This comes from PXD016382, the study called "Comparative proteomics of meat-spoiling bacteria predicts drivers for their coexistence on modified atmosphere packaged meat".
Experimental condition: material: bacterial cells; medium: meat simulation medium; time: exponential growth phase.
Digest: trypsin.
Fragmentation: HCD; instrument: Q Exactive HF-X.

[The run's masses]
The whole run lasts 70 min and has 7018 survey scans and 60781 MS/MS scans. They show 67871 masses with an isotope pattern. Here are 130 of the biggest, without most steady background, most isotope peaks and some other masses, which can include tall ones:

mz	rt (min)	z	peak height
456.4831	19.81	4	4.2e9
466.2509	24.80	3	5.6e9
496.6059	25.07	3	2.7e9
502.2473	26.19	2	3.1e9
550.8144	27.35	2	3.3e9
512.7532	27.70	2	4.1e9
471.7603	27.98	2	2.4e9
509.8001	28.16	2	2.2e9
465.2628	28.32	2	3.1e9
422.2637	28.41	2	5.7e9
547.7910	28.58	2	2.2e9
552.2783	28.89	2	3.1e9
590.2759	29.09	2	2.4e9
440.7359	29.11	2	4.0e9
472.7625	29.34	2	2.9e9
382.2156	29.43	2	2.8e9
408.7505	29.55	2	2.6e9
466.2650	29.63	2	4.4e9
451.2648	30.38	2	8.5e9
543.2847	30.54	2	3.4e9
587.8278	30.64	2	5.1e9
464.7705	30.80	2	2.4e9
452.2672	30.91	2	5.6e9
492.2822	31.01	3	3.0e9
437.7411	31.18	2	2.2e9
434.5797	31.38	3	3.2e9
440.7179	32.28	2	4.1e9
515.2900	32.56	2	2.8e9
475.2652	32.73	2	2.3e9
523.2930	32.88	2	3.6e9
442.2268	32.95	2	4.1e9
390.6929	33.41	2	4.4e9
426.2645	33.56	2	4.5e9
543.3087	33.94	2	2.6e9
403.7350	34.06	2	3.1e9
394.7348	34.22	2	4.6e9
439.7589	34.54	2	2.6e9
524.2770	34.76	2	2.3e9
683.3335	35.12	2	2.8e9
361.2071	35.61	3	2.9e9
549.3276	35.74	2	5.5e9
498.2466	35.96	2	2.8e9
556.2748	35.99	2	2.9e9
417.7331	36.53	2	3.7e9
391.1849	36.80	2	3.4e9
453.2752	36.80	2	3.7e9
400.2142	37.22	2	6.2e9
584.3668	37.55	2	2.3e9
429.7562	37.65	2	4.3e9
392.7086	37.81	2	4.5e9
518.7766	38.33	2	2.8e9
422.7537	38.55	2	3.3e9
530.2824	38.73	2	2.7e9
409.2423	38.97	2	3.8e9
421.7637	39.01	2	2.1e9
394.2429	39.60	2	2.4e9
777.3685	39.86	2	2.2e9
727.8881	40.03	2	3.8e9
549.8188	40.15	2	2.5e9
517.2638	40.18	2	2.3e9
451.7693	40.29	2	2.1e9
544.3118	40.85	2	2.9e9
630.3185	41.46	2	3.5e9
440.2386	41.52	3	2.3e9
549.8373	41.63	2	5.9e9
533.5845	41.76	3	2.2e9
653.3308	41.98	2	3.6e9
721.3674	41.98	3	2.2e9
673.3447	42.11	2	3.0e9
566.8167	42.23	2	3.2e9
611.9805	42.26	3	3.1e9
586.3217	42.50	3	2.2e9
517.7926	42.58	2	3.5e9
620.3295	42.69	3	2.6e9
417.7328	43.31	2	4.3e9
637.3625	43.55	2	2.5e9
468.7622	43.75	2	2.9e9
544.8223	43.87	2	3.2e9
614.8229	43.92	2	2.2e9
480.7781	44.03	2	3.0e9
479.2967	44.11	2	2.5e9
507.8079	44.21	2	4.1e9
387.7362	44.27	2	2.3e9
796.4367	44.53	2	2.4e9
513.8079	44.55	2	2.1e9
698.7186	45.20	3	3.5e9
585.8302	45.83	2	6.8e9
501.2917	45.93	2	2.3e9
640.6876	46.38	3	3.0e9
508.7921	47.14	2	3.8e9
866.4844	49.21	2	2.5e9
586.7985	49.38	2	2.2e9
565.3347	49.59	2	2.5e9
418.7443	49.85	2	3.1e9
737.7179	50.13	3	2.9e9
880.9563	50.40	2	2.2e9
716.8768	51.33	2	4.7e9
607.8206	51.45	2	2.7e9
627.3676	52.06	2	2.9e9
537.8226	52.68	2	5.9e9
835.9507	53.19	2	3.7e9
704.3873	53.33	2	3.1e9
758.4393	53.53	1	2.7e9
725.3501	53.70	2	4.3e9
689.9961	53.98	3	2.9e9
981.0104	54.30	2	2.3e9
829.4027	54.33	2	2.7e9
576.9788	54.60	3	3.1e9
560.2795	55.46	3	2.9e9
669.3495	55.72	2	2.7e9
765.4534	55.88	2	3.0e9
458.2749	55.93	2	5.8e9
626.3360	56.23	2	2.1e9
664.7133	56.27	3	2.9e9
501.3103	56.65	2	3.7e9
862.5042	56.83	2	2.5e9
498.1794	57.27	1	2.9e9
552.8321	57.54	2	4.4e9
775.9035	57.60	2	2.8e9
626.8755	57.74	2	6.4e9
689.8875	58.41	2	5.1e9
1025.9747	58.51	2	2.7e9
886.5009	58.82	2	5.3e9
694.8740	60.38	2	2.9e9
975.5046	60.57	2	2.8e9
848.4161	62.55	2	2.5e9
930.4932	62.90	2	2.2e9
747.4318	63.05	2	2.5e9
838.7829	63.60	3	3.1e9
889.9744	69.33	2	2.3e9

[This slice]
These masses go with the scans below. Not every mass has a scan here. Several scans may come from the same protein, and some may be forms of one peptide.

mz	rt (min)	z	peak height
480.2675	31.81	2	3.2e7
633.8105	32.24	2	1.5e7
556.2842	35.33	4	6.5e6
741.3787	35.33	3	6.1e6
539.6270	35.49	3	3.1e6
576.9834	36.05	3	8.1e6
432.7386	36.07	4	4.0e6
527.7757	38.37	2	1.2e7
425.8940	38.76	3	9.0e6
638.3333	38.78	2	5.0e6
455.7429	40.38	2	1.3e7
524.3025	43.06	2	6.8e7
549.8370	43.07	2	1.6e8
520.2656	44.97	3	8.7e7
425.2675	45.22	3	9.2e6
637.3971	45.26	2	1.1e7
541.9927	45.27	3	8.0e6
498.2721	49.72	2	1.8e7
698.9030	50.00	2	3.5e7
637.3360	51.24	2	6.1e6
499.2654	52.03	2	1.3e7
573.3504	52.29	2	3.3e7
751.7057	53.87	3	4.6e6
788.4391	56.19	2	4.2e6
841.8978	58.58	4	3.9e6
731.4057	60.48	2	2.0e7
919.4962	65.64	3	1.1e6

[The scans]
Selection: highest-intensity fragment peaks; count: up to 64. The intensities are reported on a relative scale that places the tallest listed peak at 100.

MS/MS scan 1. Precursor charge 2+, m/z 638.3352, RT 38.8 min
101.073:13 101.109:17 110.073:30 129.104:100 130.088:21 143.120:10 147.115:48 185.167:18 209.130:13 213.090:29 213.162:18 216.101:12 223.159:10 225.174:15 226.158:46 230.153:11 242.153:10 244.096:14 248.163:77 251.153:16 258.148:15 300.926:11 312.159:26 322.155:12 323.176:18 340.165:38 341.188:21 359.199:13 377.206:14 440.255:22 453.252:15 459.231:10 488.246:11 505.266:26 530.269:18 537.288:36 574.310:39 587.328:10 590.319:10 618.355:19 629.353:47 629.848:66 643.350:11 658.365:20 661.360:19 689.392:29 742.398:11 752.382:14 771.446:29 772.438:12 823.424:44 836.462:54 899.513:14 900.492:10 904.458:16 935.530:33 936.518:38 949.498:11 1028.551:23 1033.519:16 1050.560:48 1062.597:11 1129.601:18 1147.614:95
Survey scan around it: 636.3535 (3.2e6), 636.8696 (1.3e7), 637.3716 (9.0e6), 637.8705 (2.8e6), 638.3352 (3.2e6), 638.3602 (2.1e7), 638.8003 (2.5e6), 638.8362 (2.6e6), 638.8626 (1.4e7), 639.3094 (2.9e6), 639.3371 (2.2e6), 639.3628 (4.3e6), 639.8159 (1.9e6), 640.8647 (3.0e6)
Fragment matches: 147.115 y1, 752.382 y6, 823.424 y7, 537.288 y9++, 340.165 b3, 453.252 b4, 742.398 b7, 129.104 y1-H2O, 130.088 y1-NH3, 258.148 y2-NH3, 322.155 b3-H2O, 101.073 imm(Q), 101.109 imm(K), 110.073 imm(H)
Top hit: TTHLAAFMQQK
Confidence: confident
Source protein: RsmF rRNA methyltransferase first C-terminal domain-containing protein (KII88_07430, A0AB35G068)
Probable second peptide in the scan: KPDVFAIQETK (2+, m/z 638.36): 226.158 b2, 248.163 y2, 341.188 b3, 377.206 y3, 440.255 b4, 505.266 y4, 587.328 b5, 618.355 y5, 658.365 b6, 689.392 y6, 771.446 b7, 836.462 y7, 899.513 b8, 935.530 y8, 1028.551 b9, 1050.560 y9, 1129.601 b10, 1147.614 y10

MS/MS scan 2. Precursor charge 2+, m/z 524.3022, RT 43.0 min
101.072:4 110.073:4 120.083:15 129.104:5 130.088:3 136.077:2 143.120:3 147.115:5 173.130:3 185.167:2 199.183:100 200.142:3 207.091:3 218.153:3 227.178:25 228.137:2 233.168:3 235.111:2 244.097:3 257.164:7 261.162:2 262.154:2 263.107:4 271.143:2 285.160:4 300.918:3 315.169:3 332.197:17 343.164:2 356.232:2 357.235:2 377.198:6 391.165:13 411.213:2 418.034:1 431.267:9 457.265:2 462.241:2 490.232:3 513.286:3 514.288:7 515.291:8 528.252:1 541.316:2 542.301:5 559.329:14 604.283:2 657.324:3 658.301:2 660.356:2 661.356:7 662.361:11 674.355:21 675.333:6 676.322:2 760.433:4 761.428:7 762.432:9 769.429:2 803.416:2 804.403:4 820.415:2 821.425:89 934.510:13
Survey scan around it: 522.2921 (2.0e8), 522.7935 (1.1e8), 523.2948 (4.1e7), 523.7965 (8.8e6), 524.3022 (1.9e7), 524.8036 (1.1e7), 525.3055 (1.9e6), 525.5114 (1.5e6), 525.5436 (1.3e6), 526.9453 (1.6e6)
Fragment matches: 147.115 y1, 218.153 y2, 332.197 y3, 431.267 y4, 559.329 y5, 674.355 y6, 821.425 y7, 411.213 y7++, 934.510 y8, 227.178 b2, 129.104 y1-H2O, 130.088 y1-NH3, 200.142 y2-H2O, 315.169 y3-NH3, 542.301 y5-NH3, 657.324 y6-NH3, 803.416 y7-H2O, 804.403 y7-NH3, 199.183 a2, 515.291 parent-H2O++, 228.137 internal QV, 233.168 internal IF-CO, 235.111 internal FD-CO, 244.097 internal DQ, 261.162 internal IF, 263.107 internal FD, 285.160 internal VNA, 343.164 internal DQV, 391.165 internal FDQ, 101.072 imm(Q), 120.083 imm(F)
Top hit: IIFDQVNAK
Confidence: confident
Source protein: Amino acid ABC transporter ATP-binding protein (KII88_04520, A0AB35FYN9)

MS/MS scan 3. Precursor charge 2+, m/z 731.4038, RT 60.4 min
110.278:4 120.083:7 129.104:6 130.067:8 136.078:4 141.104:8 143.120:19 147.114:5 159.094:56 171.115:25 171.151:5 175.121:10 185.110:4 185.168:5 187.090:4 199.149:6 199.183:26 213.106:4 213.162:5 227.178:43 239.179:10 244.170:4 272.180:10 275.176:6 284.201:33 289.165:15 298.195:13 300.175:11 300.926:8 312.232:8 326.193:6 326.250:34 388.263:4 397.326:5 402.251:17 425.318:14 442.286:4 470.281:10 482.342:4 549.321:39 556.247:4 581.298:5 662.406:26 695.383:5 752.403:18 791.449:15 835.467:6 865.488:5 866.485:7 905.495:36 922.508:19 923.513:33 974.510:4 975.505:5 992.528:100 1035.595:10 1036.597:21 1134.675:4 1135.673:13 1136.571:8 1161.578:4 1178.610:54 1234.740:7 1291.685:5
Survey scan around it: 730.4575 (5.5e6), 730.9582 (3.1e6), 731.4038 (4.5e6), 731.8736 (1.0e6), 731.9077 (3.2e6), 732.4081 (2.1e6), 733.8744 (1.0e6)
Fragment matches: 175.121 y1, 289.165 y2, 402.251 y3, 549.321 y4, 662.406 y5, 791.449 y6, 905.495 y7, 992.528 y8, 1178.610 y9, 1291.685 y10, 171.115 b2, 284.201 b3, 470.281 b4, 974.510 y8-H2O, 975.505 y8-NH3, 1161.578 y9-NH3, 581.298 y9-NH3++, 143.120 a2, 442.286 a4, 272.180 internal LW-CO, 300.175 internal LW, 120.083 imm(F), 159.094 imm(W)
Top hit: GLLWSNEIFLNR
Confidence: confident
Source protein: RsmF rRNA methyltransferase first C-terminal domain-containing protein (KII88_07430, A0AB35G068)
Probable second peptide in the scan: ILVVIGIGGSYLGAK (2+, m/z 730.46): 147.114 y1, 227.178 b2, 275.176 y3, 326.250 b3, 388.263 y4, 425.318 b4, 695.383 y7, 752.403 y8, 865.488 y9, 922.508 y10, 1035.595 y11

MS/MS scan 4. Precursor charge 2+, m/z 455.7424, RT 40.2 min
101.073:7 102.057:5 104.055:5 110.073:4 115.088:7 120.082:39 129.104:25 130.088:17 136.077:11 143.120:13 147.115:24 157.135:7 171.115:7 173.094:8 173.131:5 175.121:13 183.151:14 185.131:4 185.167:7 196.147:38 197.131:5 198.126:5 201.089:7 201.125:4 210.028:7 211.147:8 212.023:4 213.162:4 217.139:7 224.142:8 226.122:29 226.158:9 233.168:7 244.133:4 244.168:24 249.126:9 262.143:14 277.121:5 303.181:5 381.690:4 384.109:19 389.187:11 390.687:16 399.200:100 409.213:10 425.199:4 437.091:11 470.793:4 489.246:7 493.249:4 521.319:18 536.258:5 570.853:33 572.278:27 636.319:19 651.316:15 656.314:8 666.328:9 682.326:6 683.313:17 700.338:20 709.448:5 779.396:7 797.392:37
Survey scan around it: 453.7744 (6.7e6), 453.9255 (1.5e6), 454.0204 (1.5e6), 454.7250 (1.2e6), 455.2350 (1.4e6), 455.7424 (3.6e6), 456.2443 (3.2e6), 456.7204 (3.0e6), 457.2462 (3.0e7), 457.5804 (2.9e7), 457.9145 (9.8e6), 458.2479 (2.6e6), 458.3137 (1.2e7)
Fragment matches: 147.115 y1, 262.143 y2, 409.213 y3, 572.278 y4, 700.338 y5, 797.392 y6, 399.200 y6++, 211.147 b2, 129.104 y1-H2O, 130.088 y1-NH3, 244.133 y2-H2O, 682.326 y5-H2O, 683.313 y5-NH3, 390.687 y6-NH3++, 183.151 a2, 198.126 internal PQ-CO, 226.122 internal PQ, 389.187 internal PQY, 536.258 internal PQYF, 101.073 imm(Q), 120.082 imm(F), 136.077 imm(Y)
Top hit: LPQYFDK
Confidence: confident
Source protein: RsmF rRNA methyltransferase first C-terminal domain-containing protein (KII88_07430, A0AB35G068)

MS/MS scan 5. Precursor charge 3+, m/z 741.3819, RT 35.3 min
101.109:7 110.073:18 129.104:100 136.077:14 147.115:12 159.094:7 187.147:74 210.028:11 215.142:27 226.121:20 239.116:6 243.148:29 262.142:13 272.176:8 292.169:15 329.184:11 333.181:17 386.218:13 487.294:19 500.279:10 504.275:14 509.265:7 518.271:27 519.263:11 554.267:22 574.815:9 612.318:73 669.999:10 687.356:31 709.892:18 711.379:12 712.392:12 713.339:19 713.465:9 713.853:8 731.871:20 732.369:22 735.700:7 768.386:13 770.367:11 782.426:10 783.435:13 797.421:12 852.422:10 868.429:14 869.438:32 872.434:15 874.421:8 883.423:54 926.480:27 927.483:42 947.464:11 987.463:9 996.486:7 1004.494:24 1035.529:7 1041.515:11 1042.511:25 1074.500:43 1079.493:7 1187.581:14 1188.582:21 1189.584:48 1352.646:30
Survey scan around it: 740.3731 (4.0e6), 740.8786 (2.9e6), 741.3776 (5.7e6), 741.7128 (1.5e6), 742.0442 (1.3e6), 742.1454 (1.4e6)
Fragment matches: 147.115 y1, 262.142 y2, 333.181 y3, 519.263 y4, 687.356 y6, 872.434 y8, 987.463 y9, 1074.500 y10, 1187.581 y11, 713.339 y13++, 883.423 y16++, 947.464 y17++, 1004.494 y18++, 669.999 y18+++, 215.142 b2, 329.184 b3, 797.421 b7, 1035.529 b9, 518.271 b9++, 574.815 b10++, 768.386 b14++, 852.422 b16++, 129.104 y1-H2O, 874.421 y16-H2O++, 509.265 b9-H2O++, 187.147 a2, 735.700 parent-NH3+++, 101.109 imm(K), 110.073 imm(H), 159.094 imm(W)
Top hit: TINKPQDTHISDGQPAWADK
Confidence: fairly confident
Source protein: RsmF rRNA methyltransferase first C-terminal domain-containing protein (KII88_07430, A0AB35G068)

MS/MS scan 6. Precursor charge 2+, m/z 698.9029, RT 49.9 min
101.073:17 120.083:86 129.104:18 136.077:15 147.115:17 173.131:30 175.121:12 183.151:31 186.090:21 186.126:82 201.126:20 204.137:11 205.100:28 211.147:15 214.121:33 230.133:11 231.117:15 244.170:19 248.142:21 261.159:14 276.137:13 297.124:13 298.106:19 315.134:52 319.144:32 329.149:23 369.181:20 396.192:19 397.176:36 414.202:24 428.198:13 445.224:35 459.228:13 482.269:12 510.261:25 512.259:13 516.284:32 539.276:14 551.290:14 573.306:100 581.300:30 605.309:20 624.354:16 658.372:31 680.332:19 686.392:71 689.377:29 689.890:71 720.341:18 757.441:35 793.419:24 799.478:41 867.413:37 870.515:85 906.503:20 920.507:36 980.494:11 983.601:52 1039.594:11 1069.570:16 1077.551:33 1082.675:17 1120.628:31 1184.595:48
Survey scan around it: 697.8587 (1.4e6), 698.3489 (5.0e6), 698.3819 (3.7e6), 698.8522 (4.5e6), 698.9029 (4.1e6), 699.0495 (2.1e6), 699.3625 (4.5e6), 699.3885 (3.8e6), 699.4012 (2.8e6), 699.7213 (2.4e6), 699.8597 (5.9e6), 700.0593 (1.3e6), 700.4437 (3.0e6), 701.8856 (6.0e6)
Fragment matches: 147.115 y1, 204.137 y2, 516.284 y6, 573.306 y7, 686.392 y8, 799.478 y9, 870.515 y10, 983.601 y11, 1082.675 y12, 186.090 b2, 315.134 b3, 414.202 b4, 129.104 y1-H2O, 186.126 y2-H2O, 297.124 b3-H2O, 298.106 b3-NH3, 396.192 b4-H2O, 397.176 b4-NH3, 510.261 b5-NH3, 581.300 b6-NH3, 101.073 a1, 689.890 parent-H2O++
Top hit: QGEVIAILGPSGAGK
Confidence: confident
Source protein: Amino acid ABC transporter ATP-binding protein (KII88_04520, A0AB35FYN9)
Probable second peptide in the scan: NVDYLIEYGSPK (2+, m/z 699.36): 214.121 b2, 244.170 y2, 329.149 b3, 551.290 y5, 680.332 y6, 793.419 y7, 906.503 y8, 1069.570 y9, 1184.595 y10

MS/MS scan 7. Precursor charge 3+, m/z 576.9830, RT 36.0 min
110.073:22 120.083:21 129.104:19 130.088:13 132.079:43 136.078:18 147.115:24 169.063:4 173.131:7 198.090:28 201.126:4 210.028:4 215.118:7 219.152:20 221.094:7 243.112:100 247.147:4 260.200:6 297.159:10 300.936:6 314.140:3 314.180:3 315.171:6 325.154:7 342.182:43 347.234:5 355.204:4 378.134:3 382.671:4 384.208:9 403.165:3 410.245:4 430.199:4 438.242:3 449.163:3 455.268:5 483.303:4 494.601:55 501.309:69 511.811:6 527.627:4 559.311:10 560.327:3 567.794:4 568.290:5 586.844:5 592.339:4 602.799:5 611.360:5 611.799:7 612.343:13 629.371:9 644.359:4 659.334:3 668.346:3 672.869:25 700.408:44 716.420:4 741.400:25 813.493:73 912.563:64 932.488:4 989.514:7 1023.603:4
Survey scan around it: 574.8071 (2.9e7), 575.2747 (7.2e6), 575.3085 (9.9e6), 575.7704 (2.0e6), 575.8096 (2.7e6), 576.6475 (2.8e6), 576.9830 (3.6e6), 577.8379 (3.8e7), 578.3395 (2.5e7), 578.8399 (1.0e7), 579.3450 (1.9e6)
Fragment matches: 147.115 y1, 260.200 y2, 347.234 y3, 592.339 y6, 586.844 y11++, 644.359 y12++, 672.869 y13++, 741.400 y14++, 494.601 y14+++, 527.627 y15+++, 247.147 b2, 384.208 b3, 129.104 y1-H2O, 130.088 y1-NH3, 219.152 a2, 110.073 imm(H), 120.083 imm(F)
Top hit: FVHGDVIRPDSGTSLK picked at isotope +1
Confidence: confident
Source protein: RsmF rRNA methyltransferase first C-terminal domain-containing protein (KII88_07430, A0AB35G068)

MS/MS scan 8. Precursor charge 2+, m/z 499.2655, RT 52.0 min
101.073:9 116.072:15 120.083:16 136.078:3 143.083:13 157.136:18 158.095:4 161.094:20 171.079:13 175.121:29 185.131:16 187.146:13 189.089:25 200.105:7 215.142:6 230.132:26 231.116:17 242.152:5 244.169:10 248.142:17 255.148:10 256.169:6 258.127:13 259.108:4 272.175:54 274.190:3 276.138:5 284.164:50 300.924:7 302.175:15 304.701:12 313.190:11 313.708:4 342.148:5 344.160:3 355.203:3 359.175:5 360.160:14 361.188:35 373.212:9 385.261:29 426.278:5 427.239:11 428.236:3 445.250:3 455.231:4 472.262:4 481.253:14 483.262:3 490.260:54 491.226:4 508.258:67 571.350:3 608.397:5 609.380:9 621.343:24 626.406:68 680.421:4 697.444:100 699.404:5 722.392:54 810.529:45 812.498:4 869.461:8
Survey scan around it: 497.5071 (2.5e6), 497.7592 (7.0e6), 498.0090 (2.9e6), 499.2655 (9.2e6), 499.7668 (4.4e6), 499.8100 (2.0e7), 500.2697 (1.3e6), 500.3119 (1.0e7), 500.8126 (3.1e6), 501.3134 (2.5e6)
Fragment matches: 175.121 y1, 361.188 y3, 508.258 y4, 621.343 y5, 722.392 y6, 869.461 y7, 276.138 b2, 158.095 y1-NH3, 344.160 y3-NH3, 491.226 y4-NH3, 258.127 b2-H2O, 259.108 b2-NH3, 359.175 b3-H2O, 360.160 b3-NH3, 472.262 b4-H2O, 101.073 a1, 248.142 a2, 490.260 parent-H2O++, 120.083 imm(F)
Top hit: QFTLFGER
Confidence: confident
Source protein: RsmF rRNA methyltransferase first C-terminal domain-containing protein (KII88_07430, A0AB35G068)
Probable second peptide in the scan: STLAQLIPR (2+, m/z 499.81): 189.089 b2, 272.175 y2, 302.175 b3, 373.212 b4, 385.261 y3, 626.406 y5, 697.444 y6, 810.529 y7

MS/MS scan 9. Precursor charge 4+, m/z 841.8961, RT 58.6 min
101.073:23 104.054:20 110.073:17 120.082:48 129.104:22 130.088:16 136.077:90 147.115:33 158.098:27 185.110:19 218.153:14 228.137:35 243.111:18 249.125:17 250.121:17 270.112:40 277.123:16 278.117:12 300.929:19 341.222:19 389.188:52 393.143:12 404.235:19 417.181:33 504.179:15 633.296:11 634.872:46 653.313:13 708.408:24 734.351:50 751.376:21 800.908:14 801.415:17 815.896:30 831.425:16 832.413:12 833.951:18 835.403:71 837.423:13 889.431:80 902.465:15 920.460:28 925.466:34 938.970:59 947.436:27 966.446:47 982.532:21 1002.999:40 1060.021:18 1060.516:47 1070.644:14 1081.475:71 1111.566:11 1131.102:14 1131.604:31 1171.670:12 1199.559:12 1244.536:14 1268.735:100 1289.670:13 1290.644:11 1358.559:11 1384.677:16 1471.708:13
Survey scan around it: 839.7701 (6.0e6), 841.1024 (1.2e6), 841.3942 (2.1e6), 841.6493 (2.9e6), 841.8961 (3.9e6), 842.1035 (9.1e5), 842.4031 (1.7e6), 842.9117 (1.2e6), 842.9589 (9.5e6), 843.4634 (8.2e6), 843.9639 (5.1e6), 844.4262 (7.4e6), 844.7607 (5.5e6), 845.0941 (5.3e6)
Fragment matches: 147.115 y1, 218.153 y2, 404.235 y3, 734.351 y6, 835.403 y7, 966.446 y8, 1081.475 y9, 1244.536 y10, 277.123 b2, 653.313 b6, 837.423 b8, 1289.670 b12, 751.376 b14++, 815.896 b15++, 889.431 b16++, 938.970 b17++, 1002.999 b18++, 1060.516 b19++, 1199.559 b21++, 129.104 y1-H2O, 130.088 y1-NH3, 249.125 a2, 228.137 internal VQ, 101.073 imm(Q), 104.054 imm(M), 110.073 imm(H), 120.082 imm(F), 136.077 imm(Y)
Top hit: FEPAHALALAMHPDEFVQN(deam)YDMTTNDWAK picked at isotope +1
Confidence: leaning
Other contenders: FEPAHALALAMHPDEFVQNYDMTTNDWAK picked at isotope +2, doubtful
Either deamidation, or the instrument picked a heavier isotope.
Source protein: RsmF rRNA methyltransferase first C-terminal domain-containing protein (KII88_07430, A0AB35G068)

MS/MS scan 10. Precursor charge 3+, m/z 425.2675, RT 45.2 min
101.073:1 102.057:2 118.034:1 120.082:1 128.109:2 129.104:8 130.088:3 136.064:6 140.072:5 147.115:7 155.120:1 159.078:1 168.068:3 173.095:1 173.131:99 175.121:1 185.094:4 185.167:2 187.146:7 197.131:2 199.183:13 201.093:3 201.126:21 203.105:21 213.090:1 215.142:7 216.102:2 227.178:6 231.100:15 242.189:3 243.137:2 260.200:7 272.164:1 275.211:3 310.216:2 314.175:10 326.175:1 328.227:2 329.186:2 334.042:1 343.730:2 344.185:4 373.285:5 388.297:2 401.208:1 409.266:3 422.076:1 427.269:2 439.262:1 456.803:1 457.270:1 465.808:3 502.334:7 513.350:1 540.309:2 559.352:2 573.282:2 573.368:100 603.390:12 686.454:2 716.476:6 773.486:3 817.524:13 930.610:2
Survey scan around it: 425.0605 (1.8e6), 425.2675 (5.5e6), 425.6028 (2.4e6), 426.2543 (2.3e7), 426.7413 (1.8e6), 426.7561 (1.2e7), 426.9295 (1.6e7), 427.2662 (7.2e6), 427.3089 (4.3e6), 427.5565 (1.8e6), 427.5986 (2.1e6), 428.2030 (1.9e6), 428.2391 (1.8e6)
Fragment matches: 147.115 y1, 275.211 y2, 388.297 y3, 603.390 y5, 716.476 y6, 817.524 y7, 409.266 y7++, 930.610 y8, 465.808 y8++, 231.100 b2, 344.185 b3, 457.270 b4, 129.104 y1-H2O, 130.088 y1-NH3, 456.803 y8-H2O++, 513.350 y9-H2O++, 213.090 b2-H2O, 326.175 b3-H2O, 439.262 b4-H2O, 540.309 b5-H2O, 203.105 a2, 310.216 internal LLT-H2O, 328.227 internal LLT, 329.186 internal ITN, 102.057 imm(E)
Top hit: TELLTITNLKK
Confidence: confident
Source protein: Amino acid ABC transporter ATP-binding protein (KII88_04520, A0AB35FYN9)

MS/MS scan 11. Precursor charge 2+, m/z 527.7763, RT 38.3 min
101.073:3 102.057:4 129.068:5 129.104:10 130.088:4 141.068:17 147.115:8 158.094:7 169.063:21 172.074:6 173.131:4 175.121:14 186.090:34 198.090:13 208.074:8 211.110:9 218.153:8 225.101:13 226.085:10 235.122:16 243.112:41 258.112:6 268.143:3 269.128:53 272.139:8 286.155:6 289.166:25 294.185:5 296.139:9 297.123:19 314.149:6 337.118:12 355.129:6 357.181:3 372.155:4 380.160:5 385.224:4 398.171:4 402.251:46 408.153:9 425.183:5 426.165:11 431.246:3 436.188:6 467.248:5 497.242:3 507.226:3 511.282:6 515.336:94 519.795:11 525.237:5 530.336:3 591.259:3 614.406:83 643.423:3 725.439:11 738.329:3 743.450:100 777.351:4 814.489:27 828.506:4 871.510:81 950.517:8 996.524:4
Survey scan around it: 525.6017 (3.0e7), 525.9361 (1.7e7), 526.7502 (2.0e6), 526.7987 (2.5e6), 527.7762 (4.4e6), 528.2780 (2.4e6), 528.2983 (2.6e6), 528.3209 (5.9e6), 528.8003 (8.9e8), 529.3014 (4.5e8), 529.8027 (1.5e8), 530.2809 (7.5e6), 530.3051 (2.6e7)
Fragment matches: 147.115 y1, 218.153 y2, 211.110 b2, 591.259 b6, 738.329 b7, 129.104 y1-H2O, 130.088 y1-NH3, 436.188 b5-H2O, 102.057 imm(E)
Top hit: LN(-nh3)GEGHFVAK
Confidence: doubtful
Source protein: RsmF rRNA methyltransferase first C-terminal domain-containing protein (KII88_07430, A0AB35G068), if the peptide is right

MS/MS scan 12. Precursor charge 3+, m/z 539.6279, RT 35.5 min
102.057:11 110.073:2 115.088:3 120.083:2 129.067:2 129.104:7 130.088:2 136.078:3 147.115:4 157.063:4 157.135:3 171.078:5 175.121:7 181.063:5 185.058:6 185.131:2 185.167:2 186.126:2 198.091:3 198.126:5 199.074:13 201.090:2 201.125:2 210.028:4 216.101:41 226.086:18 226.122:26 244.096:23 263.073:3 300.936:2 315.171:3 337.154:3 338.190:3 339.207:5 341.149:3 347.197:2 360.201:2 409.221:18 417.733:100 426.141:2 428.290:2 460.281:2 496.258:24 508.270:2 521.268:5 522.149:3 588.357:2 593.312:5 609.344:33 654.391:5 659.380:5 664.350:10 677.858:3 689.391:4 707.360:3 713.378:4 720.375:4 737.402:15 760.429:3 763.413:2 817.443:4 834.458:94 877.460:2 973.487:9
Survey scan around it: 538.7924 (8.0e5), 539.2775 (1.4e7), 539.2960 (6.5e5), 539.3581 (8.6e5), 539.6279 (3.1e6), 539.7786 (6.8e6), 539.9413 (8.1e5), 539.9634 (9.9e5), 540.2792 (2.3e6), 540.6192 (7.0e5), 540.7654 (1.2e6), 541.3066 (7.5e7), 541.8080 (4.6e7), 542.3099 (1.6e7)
Fragment matches: 147.115 y1, 347.197 y3, 460.281 y4, 689.391 y6, 760.429 y7, 129.104 y1-H2O, 130.088 y1-NH3, 102.057 imm(E)
Top hit: VKNLSDAEATQLAEK
Confidence: fairly confident
Source protein: a variant or close relative of Amino acid ABC transporter ATP-binding protein (KII88_04520, A0AB35FYN9)
Probable second peptide in the scan: NEPQLSAYR (2+, m/z 539.28): 175.121 y1, 244.096 b2, 341.149 b3, 409.221 y3, 496.258 y4, 609.344 y5, 737.402 y6, 834.458 y7

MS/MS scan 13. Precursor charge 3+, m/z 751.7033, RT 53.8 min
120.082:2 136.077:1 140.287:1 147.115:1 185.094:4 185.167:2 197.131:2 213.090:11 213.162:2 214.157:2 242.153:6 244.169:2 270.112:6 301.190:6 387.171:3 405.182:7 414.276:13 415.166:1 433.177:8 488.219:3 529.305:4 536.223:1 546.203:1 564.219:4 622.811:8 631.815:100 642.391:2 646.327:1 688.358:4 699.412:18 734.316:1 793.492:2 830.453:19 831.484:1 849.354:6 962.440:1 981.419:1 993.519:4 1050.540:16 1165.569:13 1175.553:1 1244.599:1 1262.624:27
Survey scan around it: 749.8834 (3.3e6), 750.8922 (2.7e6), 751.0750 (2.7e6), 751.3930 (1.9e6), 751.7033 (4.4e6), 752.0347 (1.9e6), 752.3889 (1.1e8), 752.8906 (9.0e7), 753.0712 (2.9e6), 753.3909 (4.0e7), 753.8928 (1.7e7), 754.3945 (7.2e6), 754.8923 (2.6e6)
Fragment matches: no assignments
Top hit: no confident match

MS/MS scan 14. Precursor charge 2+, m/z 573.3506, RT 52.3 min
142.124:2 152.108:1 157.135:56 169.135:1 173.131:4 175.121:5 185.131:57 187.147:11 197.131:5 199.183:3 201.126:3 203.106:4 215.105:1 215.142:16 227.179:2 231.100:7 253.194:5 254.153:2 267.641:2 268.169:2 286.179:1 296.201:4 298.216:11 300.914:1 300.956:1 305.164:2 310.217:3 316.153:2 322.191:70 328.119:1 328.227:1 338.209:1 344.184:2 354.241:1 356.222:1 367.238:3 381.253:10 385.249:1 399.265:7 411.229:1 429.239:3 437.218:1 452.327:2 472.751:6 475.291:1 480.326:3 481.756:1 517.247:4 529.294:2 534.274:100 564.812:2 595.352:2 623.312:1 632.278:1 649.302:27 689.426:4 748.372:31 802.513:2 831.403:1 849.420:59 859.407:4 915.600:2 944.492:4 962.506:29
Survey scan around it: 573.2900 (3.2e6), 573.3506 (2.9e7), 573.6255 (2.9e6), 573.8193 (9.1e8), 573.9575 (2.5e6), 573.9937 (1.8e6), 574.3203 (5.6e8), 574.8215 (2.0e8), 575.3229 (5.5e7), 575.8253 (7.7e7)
Relative to scan 10, the neutral mass is about 128.09 Da lighter. Shared peaks include scan 10's b2 and b3. Shifted by that mass: scan 10's y5 to 475.291 (y4 here), y7 to 689.426 (y6 here), y8 to 802.513 (y7 here).
Fragment matches: 475.291 y4, 689.426 y6, 802.513 y7, 915.600 y8, 231.100 b2, 344.184 b3, 286.179 y5-NH3++, 203.106 a2
Top hit: TELLTITNLK
Confidence: fairly confident
Source protein: Amino acid ABC transporter ATP-binding protein (KII88_04520, A0AB35FYN9)
Probable second peptide in the scan: ALLTVDPDFR (2+, m/z 573.82): 175.121 y1, 185.131 b2, 298.216 b3, 322.191 y2, 399.265 b4, 437.218 y3, 534.274 y4, 649.302 y5, 748.372 y6, 849.420 y7, 962.506 y8

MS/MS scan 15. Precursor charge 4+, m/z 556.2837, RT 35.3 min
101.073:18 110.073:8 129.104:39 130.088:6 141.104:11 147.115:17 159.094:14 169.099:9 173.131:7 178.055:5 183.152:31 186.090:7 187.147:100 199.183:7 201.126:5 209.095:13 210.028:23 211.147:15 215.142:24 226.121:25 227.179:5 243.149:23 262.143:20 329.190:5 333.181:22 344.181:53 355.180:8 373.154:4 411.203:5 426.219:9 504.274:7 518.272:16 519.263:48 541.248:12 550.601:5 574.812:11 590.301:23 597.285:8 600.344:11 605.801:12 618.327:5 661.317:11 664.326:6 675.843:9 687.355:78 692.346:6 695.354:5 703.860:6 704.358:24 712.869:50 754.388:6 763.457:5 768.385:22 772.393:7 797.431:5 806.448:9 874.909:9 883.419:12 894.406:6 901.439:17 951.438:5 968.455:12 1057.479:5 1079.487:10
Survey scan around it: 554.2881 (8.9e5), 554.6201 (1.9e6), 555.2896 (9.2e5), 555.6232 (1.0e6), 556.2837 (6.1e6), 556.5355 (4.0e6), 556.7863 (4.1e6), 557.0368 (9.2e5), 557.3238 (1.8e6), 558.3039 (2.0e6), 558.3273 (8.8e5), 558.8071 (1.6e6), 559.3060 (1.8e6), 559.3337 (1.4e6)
The same neutral mass as scan 5, in a different charge state and at about the same time. The peaks in common include scan 5's b10++, b14++, y1, y2, y3, y4, y6 and y16++.
Fragment matches: 147.115 y1, 262.143 y2, 333.181 y3, 519.263 y4, 590.301 y5, 687.355 y6, 344.181 y6++, 883.419 y16++, 215.142 b2, 329.190 b3, 797.431 b7, 518.272 b9++, 574.812 b10++, 618.327 b11++, 675.843 b12++, 704.358 b13++, 768.385 b14++, 129.104 y1-H2O, 130.088 y1-NH3, 1057.479 y10-NH3, 874.909 y16-NH3++, 695.354 b13-H2O++, 187.147 a2, 141.104 internal PA-CO, 169.099 internal PA, 173.131 internal IS-CO, 186.090 internal GQ, 201.126 internal IS, 226.121 internal PQ, 243.149 internal NK, 355.180 internal PAW, 373.154 internal WAD, 426.219 internal PAWA, 541.248 internal PAWAD, 692.346 internal PQDTHI, 101.073 imm(Q), 110.073 imm(H), 159.094 imm(W)
Top hit: TINKPQDTHISDGQPAWADK
Confidence: confident
Source protein: RsmF rRNA methyltransferase first C-terminal domain-containing protein (KII88_07430, A0AB35G068)

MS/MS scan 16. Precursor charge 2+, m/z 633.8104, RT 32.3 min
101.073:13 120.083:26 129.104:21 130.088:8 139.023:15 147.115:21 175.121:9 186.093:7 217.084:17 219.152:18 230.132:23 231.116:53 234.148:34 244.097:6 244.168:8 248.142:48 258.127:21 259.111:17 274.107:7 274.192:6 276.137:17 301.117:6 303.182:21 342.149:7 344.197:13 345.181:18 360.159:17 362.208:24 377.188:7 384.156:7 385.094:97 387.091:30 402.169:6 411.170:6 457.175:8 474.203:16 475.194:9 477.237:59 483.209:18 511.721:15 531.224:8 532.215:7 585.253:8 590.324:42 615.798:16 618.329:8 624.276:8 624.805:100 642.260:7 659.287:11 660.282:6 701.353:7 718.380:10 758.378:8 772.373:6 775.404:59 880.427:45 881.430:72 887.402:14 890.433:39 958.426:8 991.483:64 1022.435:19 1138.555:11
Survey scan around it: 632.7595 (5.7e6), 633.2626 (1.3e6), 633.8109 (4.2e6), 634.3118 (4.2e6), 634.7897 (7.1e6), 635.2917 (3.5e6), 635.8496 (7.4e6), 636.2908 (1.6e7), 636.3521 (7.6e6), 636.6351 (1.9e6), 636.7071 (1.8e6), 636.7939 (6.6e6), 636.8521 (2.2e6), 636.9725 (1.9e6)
Fragment matches: 147.115 y1, 234.148 y2, 362.208 y3, 477.237 y4, 590.324 y5, 718.380 y6, 775.404 y7, 890.433 y8, 991.483 y9, 1138.555 y10, 276.137 b2, 377.188 b3, 129.104 y1-H2O, 130.088 y1-NH3, 344.197 y3-H2O, 345.181 y3-NH3, 701.353 y6-NH3, 758.378 y7-NH3, 258.127 b2-H2O, 259.111 b2-NH3, 360.159 b3-NH3, 474.203 b4-H2O, 475.194 b4-NH3, 531.224 b5-H2O, 532.215 b5-NH3, 659.287 b6-H2O, 772.373 b7-H2O, 887.402 b8-H2O, 101.073 a1, 248.142 a2, 624.805 parent-H2O++, 217.084 internal TD, 244.097 internal DQ, 274.107 internal TDG, 301.117 internal DGQ, 402.169 internal TDGQ, 120.083 imm(F)
Top hit: QFTDGQIDQSK
Confidence: confident
Source protein: RsmF rRNA methyltransferase first C-terminal domain-containing protein (KII88_07430, A0AB35G068)

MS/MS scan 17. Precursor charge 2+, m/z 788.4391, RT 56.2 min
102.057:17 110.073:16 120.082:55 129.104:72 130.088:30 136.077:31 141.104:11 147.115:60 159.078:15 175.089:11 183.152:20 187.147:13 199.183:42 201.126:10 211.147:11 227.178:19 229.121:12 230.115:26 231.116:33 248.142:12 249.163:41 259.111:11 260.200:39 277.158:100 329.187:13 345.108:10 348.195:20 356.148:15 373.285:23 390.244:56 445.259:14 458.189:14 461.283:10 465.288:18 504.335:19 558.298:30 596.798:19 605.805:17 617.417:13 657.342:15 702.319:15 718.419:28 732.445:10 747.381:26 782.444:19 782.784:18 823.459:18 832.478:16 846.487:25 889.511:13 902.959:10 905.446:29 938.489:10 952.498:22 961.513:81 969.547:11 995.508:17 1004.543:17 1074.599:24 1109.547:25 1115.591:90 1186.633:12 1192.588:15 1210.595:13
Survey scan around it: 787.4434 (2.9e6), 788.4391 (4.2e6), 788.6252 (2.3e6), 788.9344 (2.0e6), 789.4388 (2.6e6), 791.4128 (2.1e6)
Fragment matches: 147.115 y1, 747.381 y7, 905.446 y9, 1115.591 y11, 558.298 y11++, 1186.633 y12, 277.158 b2, 390.244 b3, 461.283 b4, 129.104 y1-H2O, 130.088 y1-NH3, 249.163 a2, 348.195 internal YLA, 136.077 imm(Y)
Top hit: LYLAPIGTPDISGMK
Confidence: fairly confident
Source protein: RsmF rRNA methyltransferase first C-terminal domain-containing protein (KII88_07430, A0AB35G068)

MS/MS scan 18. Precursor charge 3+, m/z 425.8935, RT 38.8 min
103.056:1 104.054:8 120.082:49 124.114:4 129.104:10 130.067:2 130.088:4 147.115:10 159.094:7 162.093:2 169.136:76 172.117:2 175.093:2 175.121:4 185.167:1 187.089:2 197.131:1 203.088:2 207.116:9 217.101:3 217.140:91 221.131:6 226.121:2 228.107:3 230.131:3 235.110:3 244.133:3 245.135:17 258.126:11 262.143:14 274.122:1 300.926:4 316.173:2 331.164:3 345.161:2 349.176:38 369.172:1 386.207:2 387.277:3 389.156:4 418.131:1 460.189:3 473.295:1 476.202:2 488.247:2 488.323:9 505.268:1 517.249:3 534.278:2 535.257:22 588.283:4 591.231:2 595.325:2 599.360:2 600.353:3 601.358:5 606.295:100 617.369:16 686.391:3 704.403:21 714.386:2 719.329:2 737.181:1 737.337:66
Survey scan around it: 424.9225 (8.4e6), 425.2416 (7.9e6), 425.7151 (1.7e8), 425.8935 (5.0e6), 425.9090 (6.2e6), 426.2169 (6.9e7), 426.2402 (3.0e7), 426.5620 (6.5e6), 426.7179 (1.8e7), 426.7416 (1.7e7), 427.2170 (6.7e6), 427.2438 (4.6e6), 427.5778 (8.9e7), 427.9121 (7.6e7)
Fragment matches: 147.115 y1, 534.278 y4, 595.325 b6, 129.104 y1-H2O, 130.088 y1-NH3, 386.207 y3-NH3, 517.249 y4-NH3, 104.054 imm(M), 120.082 imm(F)
Top hit: TTHLAAFMQQK
Confidence: fairly confident
Source protein: RsmF rRNA methyltransferase first C-terminal domain-containing protein (KII88_07430, A0AB35G068)

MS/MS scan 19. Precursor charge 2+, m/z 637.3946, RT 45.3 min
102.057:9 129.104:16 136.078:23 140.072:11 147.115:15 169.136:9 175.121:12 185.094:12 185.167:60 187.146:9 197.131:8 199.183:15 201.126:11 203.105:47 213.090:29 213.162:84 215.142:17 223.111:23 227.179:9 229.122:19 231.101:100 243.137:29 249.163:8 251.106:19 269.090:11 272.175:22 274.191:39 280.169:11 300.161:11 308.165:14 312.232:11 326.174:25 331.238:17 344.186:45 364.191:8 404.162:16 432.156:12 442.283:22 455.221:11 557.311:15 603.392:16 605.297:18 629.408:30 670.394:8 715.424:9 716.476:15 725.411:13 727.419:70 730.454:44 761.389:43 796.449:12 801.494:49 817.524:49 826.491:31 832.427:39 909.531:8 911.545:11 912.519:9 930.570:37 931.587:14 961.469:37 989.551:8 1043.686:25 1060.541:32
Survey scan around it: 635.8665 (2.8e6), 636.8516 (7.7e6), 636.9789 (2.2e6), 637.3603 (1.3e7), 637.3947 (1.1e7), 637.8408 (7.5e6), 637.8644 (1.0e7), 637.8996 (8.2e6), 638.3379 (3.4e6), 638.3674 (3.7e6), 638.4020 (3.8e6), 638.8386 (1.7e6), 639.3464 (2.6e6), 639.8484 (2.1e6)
The same neutral mass as scan 10, in a different charge state and at about the same time. The peaks in common include scan 10's b2, b3, y1, y5, y6 and y7.
Fragment matches: 147.115 y1, 603.392 y5, 716.476 y6, 817.524 y7, 231.101 b2, 344.186 b3, 129.104 y1-H2O, 213.090 b2-H2O, 326.174 b3-H2O, 203.105 a2, 102.057 imm(E)
Top hit: TELLTITNLKK
Confidence: fairly confident
Source protein: Amino acid ABC transporter ATP-binding protein (KII88_04520, A0AB35FYN9)
Probable second peptide in the scan: VLVEAGVSEDVR (2+, m/z 636.85): 175.121 y1, 213.162 b2, 274.191 y2, 312.232 b3, 605.297 y5, 761.389 y7, 832.427 y8, 961.469 y9, 1060.541 y10

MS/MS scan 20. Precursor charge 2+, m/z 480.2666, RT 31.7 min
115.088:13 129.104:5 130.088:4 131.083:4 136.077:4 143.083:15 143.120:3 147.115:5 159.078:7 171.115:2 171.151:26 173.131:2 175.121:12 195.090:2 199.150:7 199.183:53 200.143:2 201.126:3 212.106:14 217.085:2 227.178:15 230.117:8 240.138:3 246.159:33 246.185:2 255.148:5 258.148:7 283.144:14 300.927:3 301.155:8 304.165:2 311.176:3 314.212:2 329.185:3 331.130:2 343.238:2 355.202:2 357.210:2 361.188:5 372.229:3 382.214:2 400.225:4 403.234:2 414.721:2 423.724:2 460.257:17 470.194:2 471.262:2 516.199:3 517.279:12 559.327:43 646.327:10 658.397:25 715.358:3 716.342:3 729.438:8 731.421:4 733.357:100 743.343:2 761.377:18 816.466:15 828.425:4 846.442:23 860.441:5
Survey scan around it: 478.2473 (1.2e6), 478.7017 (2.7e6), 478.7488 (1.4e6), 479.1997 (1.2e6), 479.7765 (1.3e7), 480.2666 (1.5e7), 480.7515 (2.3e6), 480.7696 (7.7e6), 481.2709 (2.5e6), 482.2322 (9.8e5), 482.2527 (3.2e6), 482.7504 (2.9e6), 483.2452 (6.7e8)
Fragment matches: 175.121 y1, 304.165 y2, 403.234 y3, 517.279 y4, 646.327 y5, 733.357 y6, 846.442 y7, 423.724 y7++, 227.178 b2, 314.212 b3, 828.425 y7-H2O, 414.721 y7-H2O++, 199.183 a2, 471.262 parent-H2O++, 331.130 internal SEN
Top hit: ILSENVER
Confidence: confident
Source protein: RsmF rRNA methyltransferase first C-terminal domain-containing protein (KII88_07430, A0AB35G068)

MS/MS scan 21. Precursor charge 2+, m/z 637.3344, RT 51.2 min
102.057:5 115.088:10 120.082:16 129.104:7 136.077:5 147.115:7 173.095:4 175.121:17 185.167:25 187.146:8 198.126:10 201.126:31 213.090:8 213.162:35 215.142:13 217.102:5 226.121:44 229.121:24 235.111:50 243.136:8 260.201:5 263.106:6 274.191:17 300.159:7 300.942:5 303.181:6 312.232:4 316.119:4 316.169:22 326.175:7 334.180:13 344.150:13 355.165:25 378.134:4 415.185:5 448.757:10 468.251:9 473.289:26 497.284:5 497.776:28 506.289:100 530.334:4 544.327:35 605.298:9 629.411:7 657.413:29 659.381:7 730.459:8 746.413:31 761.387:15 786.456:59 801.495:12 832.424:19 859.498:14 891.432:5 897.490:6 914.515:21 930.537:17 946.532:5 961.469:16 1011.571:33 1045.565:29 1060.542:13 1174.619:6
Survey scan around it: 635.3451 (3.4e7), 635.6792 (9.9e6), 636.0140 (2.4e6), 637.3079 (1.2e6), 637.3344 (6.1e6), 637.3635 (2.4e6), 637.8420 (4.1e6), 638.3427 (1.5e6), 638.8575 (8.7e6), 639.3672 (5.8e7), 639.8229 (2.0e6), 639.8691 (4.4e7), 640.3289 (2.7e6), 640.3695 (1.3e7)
Fragment matches: 175.121 y1, 303.181 y2, 473.289 y4, 544.327 y5, 657.413 y6, 786.456 y7, 914.515 y8, 1011.571 y9, 506.289 y9++, 263.106 b2, 897.490 y8-NH3, 448.757 y8-H2O++, 497.284 y9-H2O++, 497.776 y9-NH3++, 235.111 a2, 198.126 internal PQ-CO, 215.142 internal EL-CO, 226.121 internal PQ, 243.136 internal EL, 355.165 internal PQE, 468.251 internal PQEL, 102.057 imm(E), 120.082 imm(F)
Top hit: DFPQELAGLQR
Confidence: fairly confident
Source protein: RsmF rRNA methyltransferase first C-terminal domain-containing protein (KII88_07430, A0AB35G068)
Probable second peptide in the scan: VEDALSEELLR (2+, m/z 637.34): 229.121 b2, 344.150 b3, 415.185 b4, 530.334 y4, 659.381 y5, 746.413 y6, 859.498 y7, 930.537 y8, 1045.565 y9

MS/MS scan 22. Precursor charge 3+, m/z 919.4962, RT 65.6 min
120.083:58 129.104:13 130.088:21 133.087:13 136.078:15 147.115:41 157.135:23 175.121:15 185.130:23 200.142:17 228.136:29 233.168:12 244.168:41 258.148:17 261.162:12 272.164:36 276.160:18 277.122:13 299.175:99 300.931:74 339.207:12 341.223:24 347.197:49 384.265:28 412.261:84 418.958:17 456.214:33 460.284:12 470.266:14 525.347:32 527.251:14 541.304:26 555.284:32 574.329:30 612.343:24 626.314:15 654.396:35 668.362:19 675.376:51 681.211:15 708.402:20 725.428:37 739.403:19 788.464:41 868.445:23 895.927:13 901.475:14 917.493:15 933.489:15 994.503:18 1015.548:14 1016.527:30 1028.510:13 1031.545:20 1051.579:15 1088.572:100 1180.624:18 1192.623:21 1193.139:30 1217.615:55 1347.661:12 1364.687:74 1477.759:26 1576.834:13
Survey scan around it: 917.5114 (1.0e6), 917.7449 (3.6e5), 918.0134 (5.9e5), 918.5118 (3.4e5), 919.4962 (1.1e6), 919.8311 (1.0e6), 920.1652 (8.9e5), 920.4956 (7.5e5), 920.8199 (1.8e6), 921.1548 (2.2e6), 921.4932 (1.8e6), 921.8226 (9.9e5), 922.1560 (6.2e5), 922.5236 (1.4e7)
Fragment matches: 147.115 y1, 276.160 y2, 347.197 y3, 460.284 y4, 574.329 y5, 675.376 y6, 788.464 y7, 917.493 y8, 1031.545 y9, 1088.572 y10, 1217.615 y11, 1364.687 y12, 1477.759 y13, 1576.834 y14, 1016.527 y19++, 185.130 b2, 299.175 b3, 412.261 b4, 525.347 b5, 654.396 b6, 725.428 b7, 1051.579 b11, 1180.624 b12, 129.104 y1-H2O, 130.088 y1-NH3, 258.148 y2-H2O, 1347.661 y12-NH3, 708.402 b7-NH3, 157.135 a2, 384.265 a4, 200.142 internal IN-CO, 228.136 internal IN, 233.168 internal IF-CO, 261.162 internal IF, 277.122 internal FE, 341.223 internal INL, 456.214 internal PTAGE, 470.266 internal NLLE, 555.284 internal PTAGEV, 120.083 imm(F)
Top hit: AINLLEAPTAGEVIFEGNELTNLAEK
Confidence: confident
Source protein: Amino acid ABC transporter ATP-binding protein (KII88_04520, A0AB35FYN9)

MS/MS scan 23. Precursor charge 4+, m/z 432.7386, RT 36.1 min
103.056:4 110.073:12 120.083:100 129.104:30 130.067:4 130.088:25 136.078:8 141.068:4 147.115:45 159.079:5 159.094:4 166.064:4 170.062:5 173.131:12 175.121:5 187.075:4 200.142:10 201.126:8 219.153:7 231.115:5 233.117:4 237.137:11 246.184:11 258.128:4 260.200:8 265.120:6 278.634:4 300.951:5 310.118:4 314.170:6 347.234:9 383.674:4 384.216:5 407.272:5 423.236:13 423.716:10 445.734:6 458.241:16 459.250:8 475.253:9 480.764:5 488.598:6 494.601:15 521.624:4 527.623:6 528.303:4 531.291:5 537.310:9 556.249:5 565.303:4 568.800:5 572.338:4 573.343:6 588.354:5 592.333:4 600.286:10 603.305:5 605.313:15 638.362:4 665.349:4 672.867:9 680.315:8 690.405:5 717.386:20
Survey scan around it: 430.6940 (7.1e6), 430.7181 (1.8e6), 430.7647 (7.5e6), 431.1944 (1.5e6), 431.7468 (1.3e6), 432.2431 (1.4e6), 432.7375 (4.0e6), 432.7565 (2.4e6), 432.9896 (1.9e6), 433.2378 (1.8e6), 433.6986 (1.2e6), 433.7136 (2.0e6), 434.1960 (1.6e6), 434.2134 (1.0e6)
Fragment matches: 147.115 y1, 260.200 y2, 347.234 y3, 592.333 y6, 480.764 y9++, 537.310 y10++, 672.867 y13++, 494.601 y14+++, 527.623 y15+++, 556.249 b5, 278.634 b5++, 568.800 b10++, 129.104 y1-H2O, 130.088 y1-NH3, 528.303 y10-H2O++, 603.305 b11-H2O++, 219.153 a2, 141.068 internal GT-H2O, 159.079 internal GT, 173.131 internal SL-CO, 201.126 internal SL, 237.137 internal VH, 310.118 internal HGD, 110.073 imm(H), 120.083 imm(F)
Top hit: FVHGDVIRPDSGTSLK
Confidence: confident
Source protein: RsmF rRNA methyltransferase first C-terminal domain-containing protein (KII88_07430, A0AB35G068)

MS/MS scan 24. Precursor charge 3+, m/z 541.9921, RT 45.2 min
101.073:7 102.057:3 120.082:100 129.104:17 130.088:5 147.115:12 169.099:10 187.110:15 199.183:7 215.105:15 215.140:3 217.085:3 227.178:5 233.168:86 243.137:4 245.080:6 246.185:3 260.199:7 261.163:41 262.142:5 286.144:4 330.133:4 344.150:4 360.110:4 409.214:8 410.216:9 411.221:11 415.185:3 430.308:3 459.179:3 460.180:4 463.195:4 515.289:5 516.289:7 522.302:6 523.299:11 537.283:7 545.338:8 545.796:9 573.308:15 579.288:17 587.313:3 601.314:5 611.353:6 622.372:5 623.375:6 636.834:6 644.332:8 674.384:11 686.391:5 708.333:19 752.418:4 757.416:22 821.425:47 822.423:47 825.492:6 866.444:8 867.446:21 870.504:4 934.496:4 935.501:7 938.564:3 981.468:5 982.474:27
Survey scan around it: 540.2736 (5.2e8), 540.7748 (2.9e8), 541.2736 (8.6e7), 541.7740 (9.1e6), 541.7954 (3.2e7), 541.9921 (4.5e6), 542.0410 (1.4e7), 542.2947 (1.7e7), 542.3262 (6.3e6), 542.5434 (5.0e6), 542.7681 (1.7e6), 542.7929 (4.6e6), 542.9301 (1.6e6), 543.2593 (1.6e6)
Against scan 6, this peptide measures about 227.16 Da heavier. Recurring here: scan 6's y1, y6, y7, y8 and y10.
Fragment matches: 147.115 y1, 516.289 y6, 573.308 y7, 686.391 y8, 870.504 y10, 825.492 b8, 938.564 b9, 129.104 y1-H2O, 130.088 y1-NH3, 187.110 y2-NH3, 101.073 imm(Q), 102.057 imm(E)
Top hit: VKQGEVIAILGPSGAGK
Confidence: fairly confident
Source protein: Amino acid ABC transporter ATP-binding protein (KII88_04520, A0AB35FYN9)
Probable second peptide in the scan: KLTEDKAESAQAAFEDAVIK (4+, m/z 541.79): 260.199 y2, 430.308 y4, 545.338 y5, 587.313 b5, 674.384 y6

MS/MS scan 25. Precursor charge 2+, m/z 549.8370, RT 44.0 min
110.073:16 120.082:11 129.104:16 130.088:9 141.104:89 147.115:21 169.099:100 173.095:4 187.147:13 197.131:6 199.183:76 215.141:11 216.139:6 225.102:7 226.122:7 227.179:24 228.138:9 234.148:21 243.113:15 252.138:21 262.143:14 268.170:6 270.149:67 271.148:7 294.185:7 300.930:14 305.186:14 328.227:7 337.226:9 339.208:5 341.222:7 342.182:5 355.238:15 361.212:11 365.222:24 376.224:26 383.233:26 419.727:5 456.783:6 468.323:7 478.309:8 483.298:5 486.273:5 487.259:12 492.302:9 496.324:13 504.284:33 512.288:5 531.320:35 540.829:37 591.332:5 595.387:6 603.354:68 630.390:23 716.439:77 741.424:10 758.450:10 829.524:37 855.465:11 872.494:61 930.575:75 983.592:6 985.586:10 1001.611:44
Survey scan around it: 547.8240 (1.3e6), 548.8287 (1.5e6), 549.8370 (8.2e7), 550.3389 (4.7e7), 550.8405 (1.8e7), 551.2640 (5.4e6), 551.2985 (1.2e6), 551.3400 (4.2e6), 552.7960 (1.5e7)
Fragment matches: 147.115 y1, 262.143 y2, 361.212 y3, 531.320 y5, 630.390 y6, 758.450 y7, 872.494 y8, 985.586 y9, 227.179 b2, 341.222 b3, 129.104 y1-H2O, 130.088 y1-NH3, 741.424 y7-NH3, 855.465 y8-NH3, 199.183 a2, 540.829 parent-H2O++, 342.182 internal NQV
Top hit: LLNQVGLVDK
Confidence: confident
Source protein: Amino acid ABC transporter ATP-binding protein (KII88_04520, A0AB35FYN9)
Probable second peptide in the scan: PATLLVQAASK (2+, m/z 549.83): 169.099 b2, 234.148 y2, 270.149 b3, 305.186 y3, 376.224 y4, 383.233 b4, 504.284 y5, 595.387 b6, 603.354 y6, 716.439 y7, 829.524 y8, 930.575 y9, 1001.611 y10

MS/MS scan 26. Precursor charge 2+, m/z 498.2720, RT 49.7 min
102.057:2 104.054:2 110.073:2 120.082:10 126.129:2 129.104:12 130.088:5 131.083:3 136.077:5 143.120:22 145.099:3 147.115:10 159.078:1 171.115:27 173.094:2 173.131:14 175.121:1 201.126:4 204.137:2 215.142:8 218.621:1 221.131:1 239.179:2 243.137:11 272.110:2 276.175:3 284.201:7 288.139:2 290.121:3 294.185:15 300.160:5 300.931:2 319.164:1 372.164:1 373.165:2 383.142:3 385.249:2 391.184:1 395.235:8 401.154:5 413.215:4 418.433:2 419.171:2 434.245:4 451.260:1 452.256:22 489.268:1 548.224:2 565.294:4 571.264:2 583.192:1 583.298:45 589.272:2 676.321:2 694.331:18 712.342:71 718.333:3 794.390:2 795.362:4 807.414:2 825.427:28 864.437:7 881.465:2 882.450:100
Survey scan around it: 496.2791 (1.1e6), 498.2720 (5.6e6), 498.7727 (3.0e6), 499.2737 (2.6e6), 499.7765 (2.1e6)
Fragment matches: 147.115 y1, 294.185 y2, 395.235 y3, 452.256 y4, 583.298 y5, 712.342 y6, 825.427 y7, 413.215 y7++, 882.450 y8, 171.115 b2, 284.201 b3, 129.104 y1-H2O, 130.088 y1-NH3, 276.175 y2-H2O, 434.245 y4-H2O, 694.331 y6-H2O, 807.414 y7-H2O, 864.437 y8-H2O, 143.120 a2, 489.268 parent-H2O++, 131.083 internal GT-CO, 159.078 internal GT, 215.142 internal IE-CO, 243.137 internal IE, 272.110 internal MGT-H2O, 290.121 internal MGT, 300.160 internal GIE, 102.057 imm(E), 104.054 imm(M), 120.082 imm(F)
Top hit: LGIEMGTFK
Confidence: confident
Source protein: RsmF rRNA methyltransferase first C-terminal domain-containing protein (KII88_07430, A0AB35G068)

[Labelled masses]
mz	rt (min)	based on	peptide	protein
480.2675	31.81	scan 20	ILSENVER	RsmF rRNA methyltransferase first C-terminal domain-containing protein (A0AB35G068)
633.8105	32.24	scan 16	QFTDGQIDQSK	RsmF rRNA methyltransferase first C-terminal domain-containing protein (A0AB35G068)
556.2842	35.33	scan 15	TINKPQDTHISDGQPAWADK	RsmF rRNA methyltransferase first C-terminal domain-containing protein (A0AB35G068)
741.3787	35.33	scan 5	TINKPQDTHISDGQPAWADK	RsmF rRNA methyltransferase first C-terminal domain-containing protein (A0AB35G068)
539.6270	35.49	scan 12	VKNLSDAEATQLAEK	a variant or close relative of Amino acid ABC transporter ATP-binding protein (A0AB35FYN9)
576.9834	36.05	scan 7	FVHGDVIRPDSGTSLK picked at isotope +1	RsmF rRNA methyltransferase first C-terminal domain-containing protein (A0AB35G068)
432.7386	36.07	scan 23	FVHGDVIRPDSGTSLK	RsmF rRNA methyltransferase first C-terminal domain-containing protein (A0AB35G068)
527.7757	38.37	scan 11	LN(-nh3)GEGHFVAK (only a guess)	RsmF rRNA methyltransferase first C-terminal domain-containing protein (A0AB35G068), if the peptide is right
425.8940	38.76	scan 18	TTHLAAFMQQK	RsmF rRNA methyltransferase first C-terminal domain-containing protein (A0AB35G068)
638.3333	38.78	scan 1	TTHLAAFMQQK	RsmF rRNA methyltransferase first C-terminal domain-containing protein (A0AB35G068)
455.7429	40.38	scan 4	LPQYFDK	RsmF rRNA methyltransferase first C-terminal domain-containing protein (A0AB35G068)
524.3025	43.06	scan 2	IIFDQVNAK	Amino acid ABC transporter ATP-binding protein (A0AB35FYN9)
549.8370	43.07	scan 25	LLNQVGLVDK	Amino acid ABC transporter ATP-binding protein (A0AB35FYN9)
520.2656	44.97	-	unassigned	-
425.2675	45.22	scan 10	TELLTITNLKK	Amino acid ABC transporter ATP-binding protein (A0AB35FYN9)
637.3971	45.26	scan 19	TELLTITNLKK	Amino acid ABC transporter ATP-binding protein (A0AB35FYN9)
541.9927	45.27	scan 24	VKQGEVIAILGPSGAGK	Amino acid ABC transporter ATP-binding protein (A0AB35FYN9)
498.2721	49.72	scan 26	LGIEMGTFK	RsmF rRNA methyltransferase first C-terminal domain-containing protein (A0AB35G068)
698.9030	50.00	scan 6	QGEVIAILGPSGAGK	Amino acid ABC transporter ATP-binding protein (A0AB35FYN9)
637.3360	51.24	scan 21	DFPQELAGLQR	RsmF rRNA methyltransferase first C-terminal domain-containing protein (A0AB35G068)
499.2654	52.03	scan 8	QFTLFGER	RsmF rRNA methyltransferase first C-terminal domain-containing protein (A0AB35G068)
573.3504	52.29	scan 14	TELLTITNLK	Amino acid ABC transporter ATP-binding protein (A0AB35FYN9)
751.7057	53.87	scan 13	unassigned	-
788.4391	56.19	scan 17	LYLAPIGTPDISGMK	RsmF rRNA methyltransferase first C-terminal domain-containing protein (A0AB35G068)
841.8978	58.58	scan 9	FEPAHALALAMHPDEFVQN(deam)YDMTTNDWAK picked at isotope +1 (uncertain)	RsmF rRNA methyltransferase first C-terminal domain-containing protein (A0AB35G068)
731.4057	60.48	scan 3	GLLWSNEIFLNR	RsmF rRNA methyltransferase first C-terminal domain-containing protein (A0AB35G068)
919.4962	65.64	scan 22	AINLLEAPTAGEVIFEGNELTNLAEK	Amino acid ABC transporter ATP-binding protein (A0AB35FYN9)

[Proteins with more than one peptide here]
- Scans 1, 3, 4, 5, 7, 8, 9, 15, 16, 17, 18, 20, 21, 23 and 26: 12 peptides of RsmF rRNA methyltransferase first C-terminal domain-containing protein (KII88_07430, A0AB35G068). These scans cover residues 111-133, 136-143, 163-169, 195-205, 251-281, 355-377, 381-389 and 393-437 of its 485 residues. Scan 11 may belong here too.
- Scans 2, 6, 10, 12, 14, 19, 22, 24 and 25: 8 peptides of Amino acid ABC transporter ATP-binding protein (KII88_04520, A0AB35FYN9) or of its close relatives.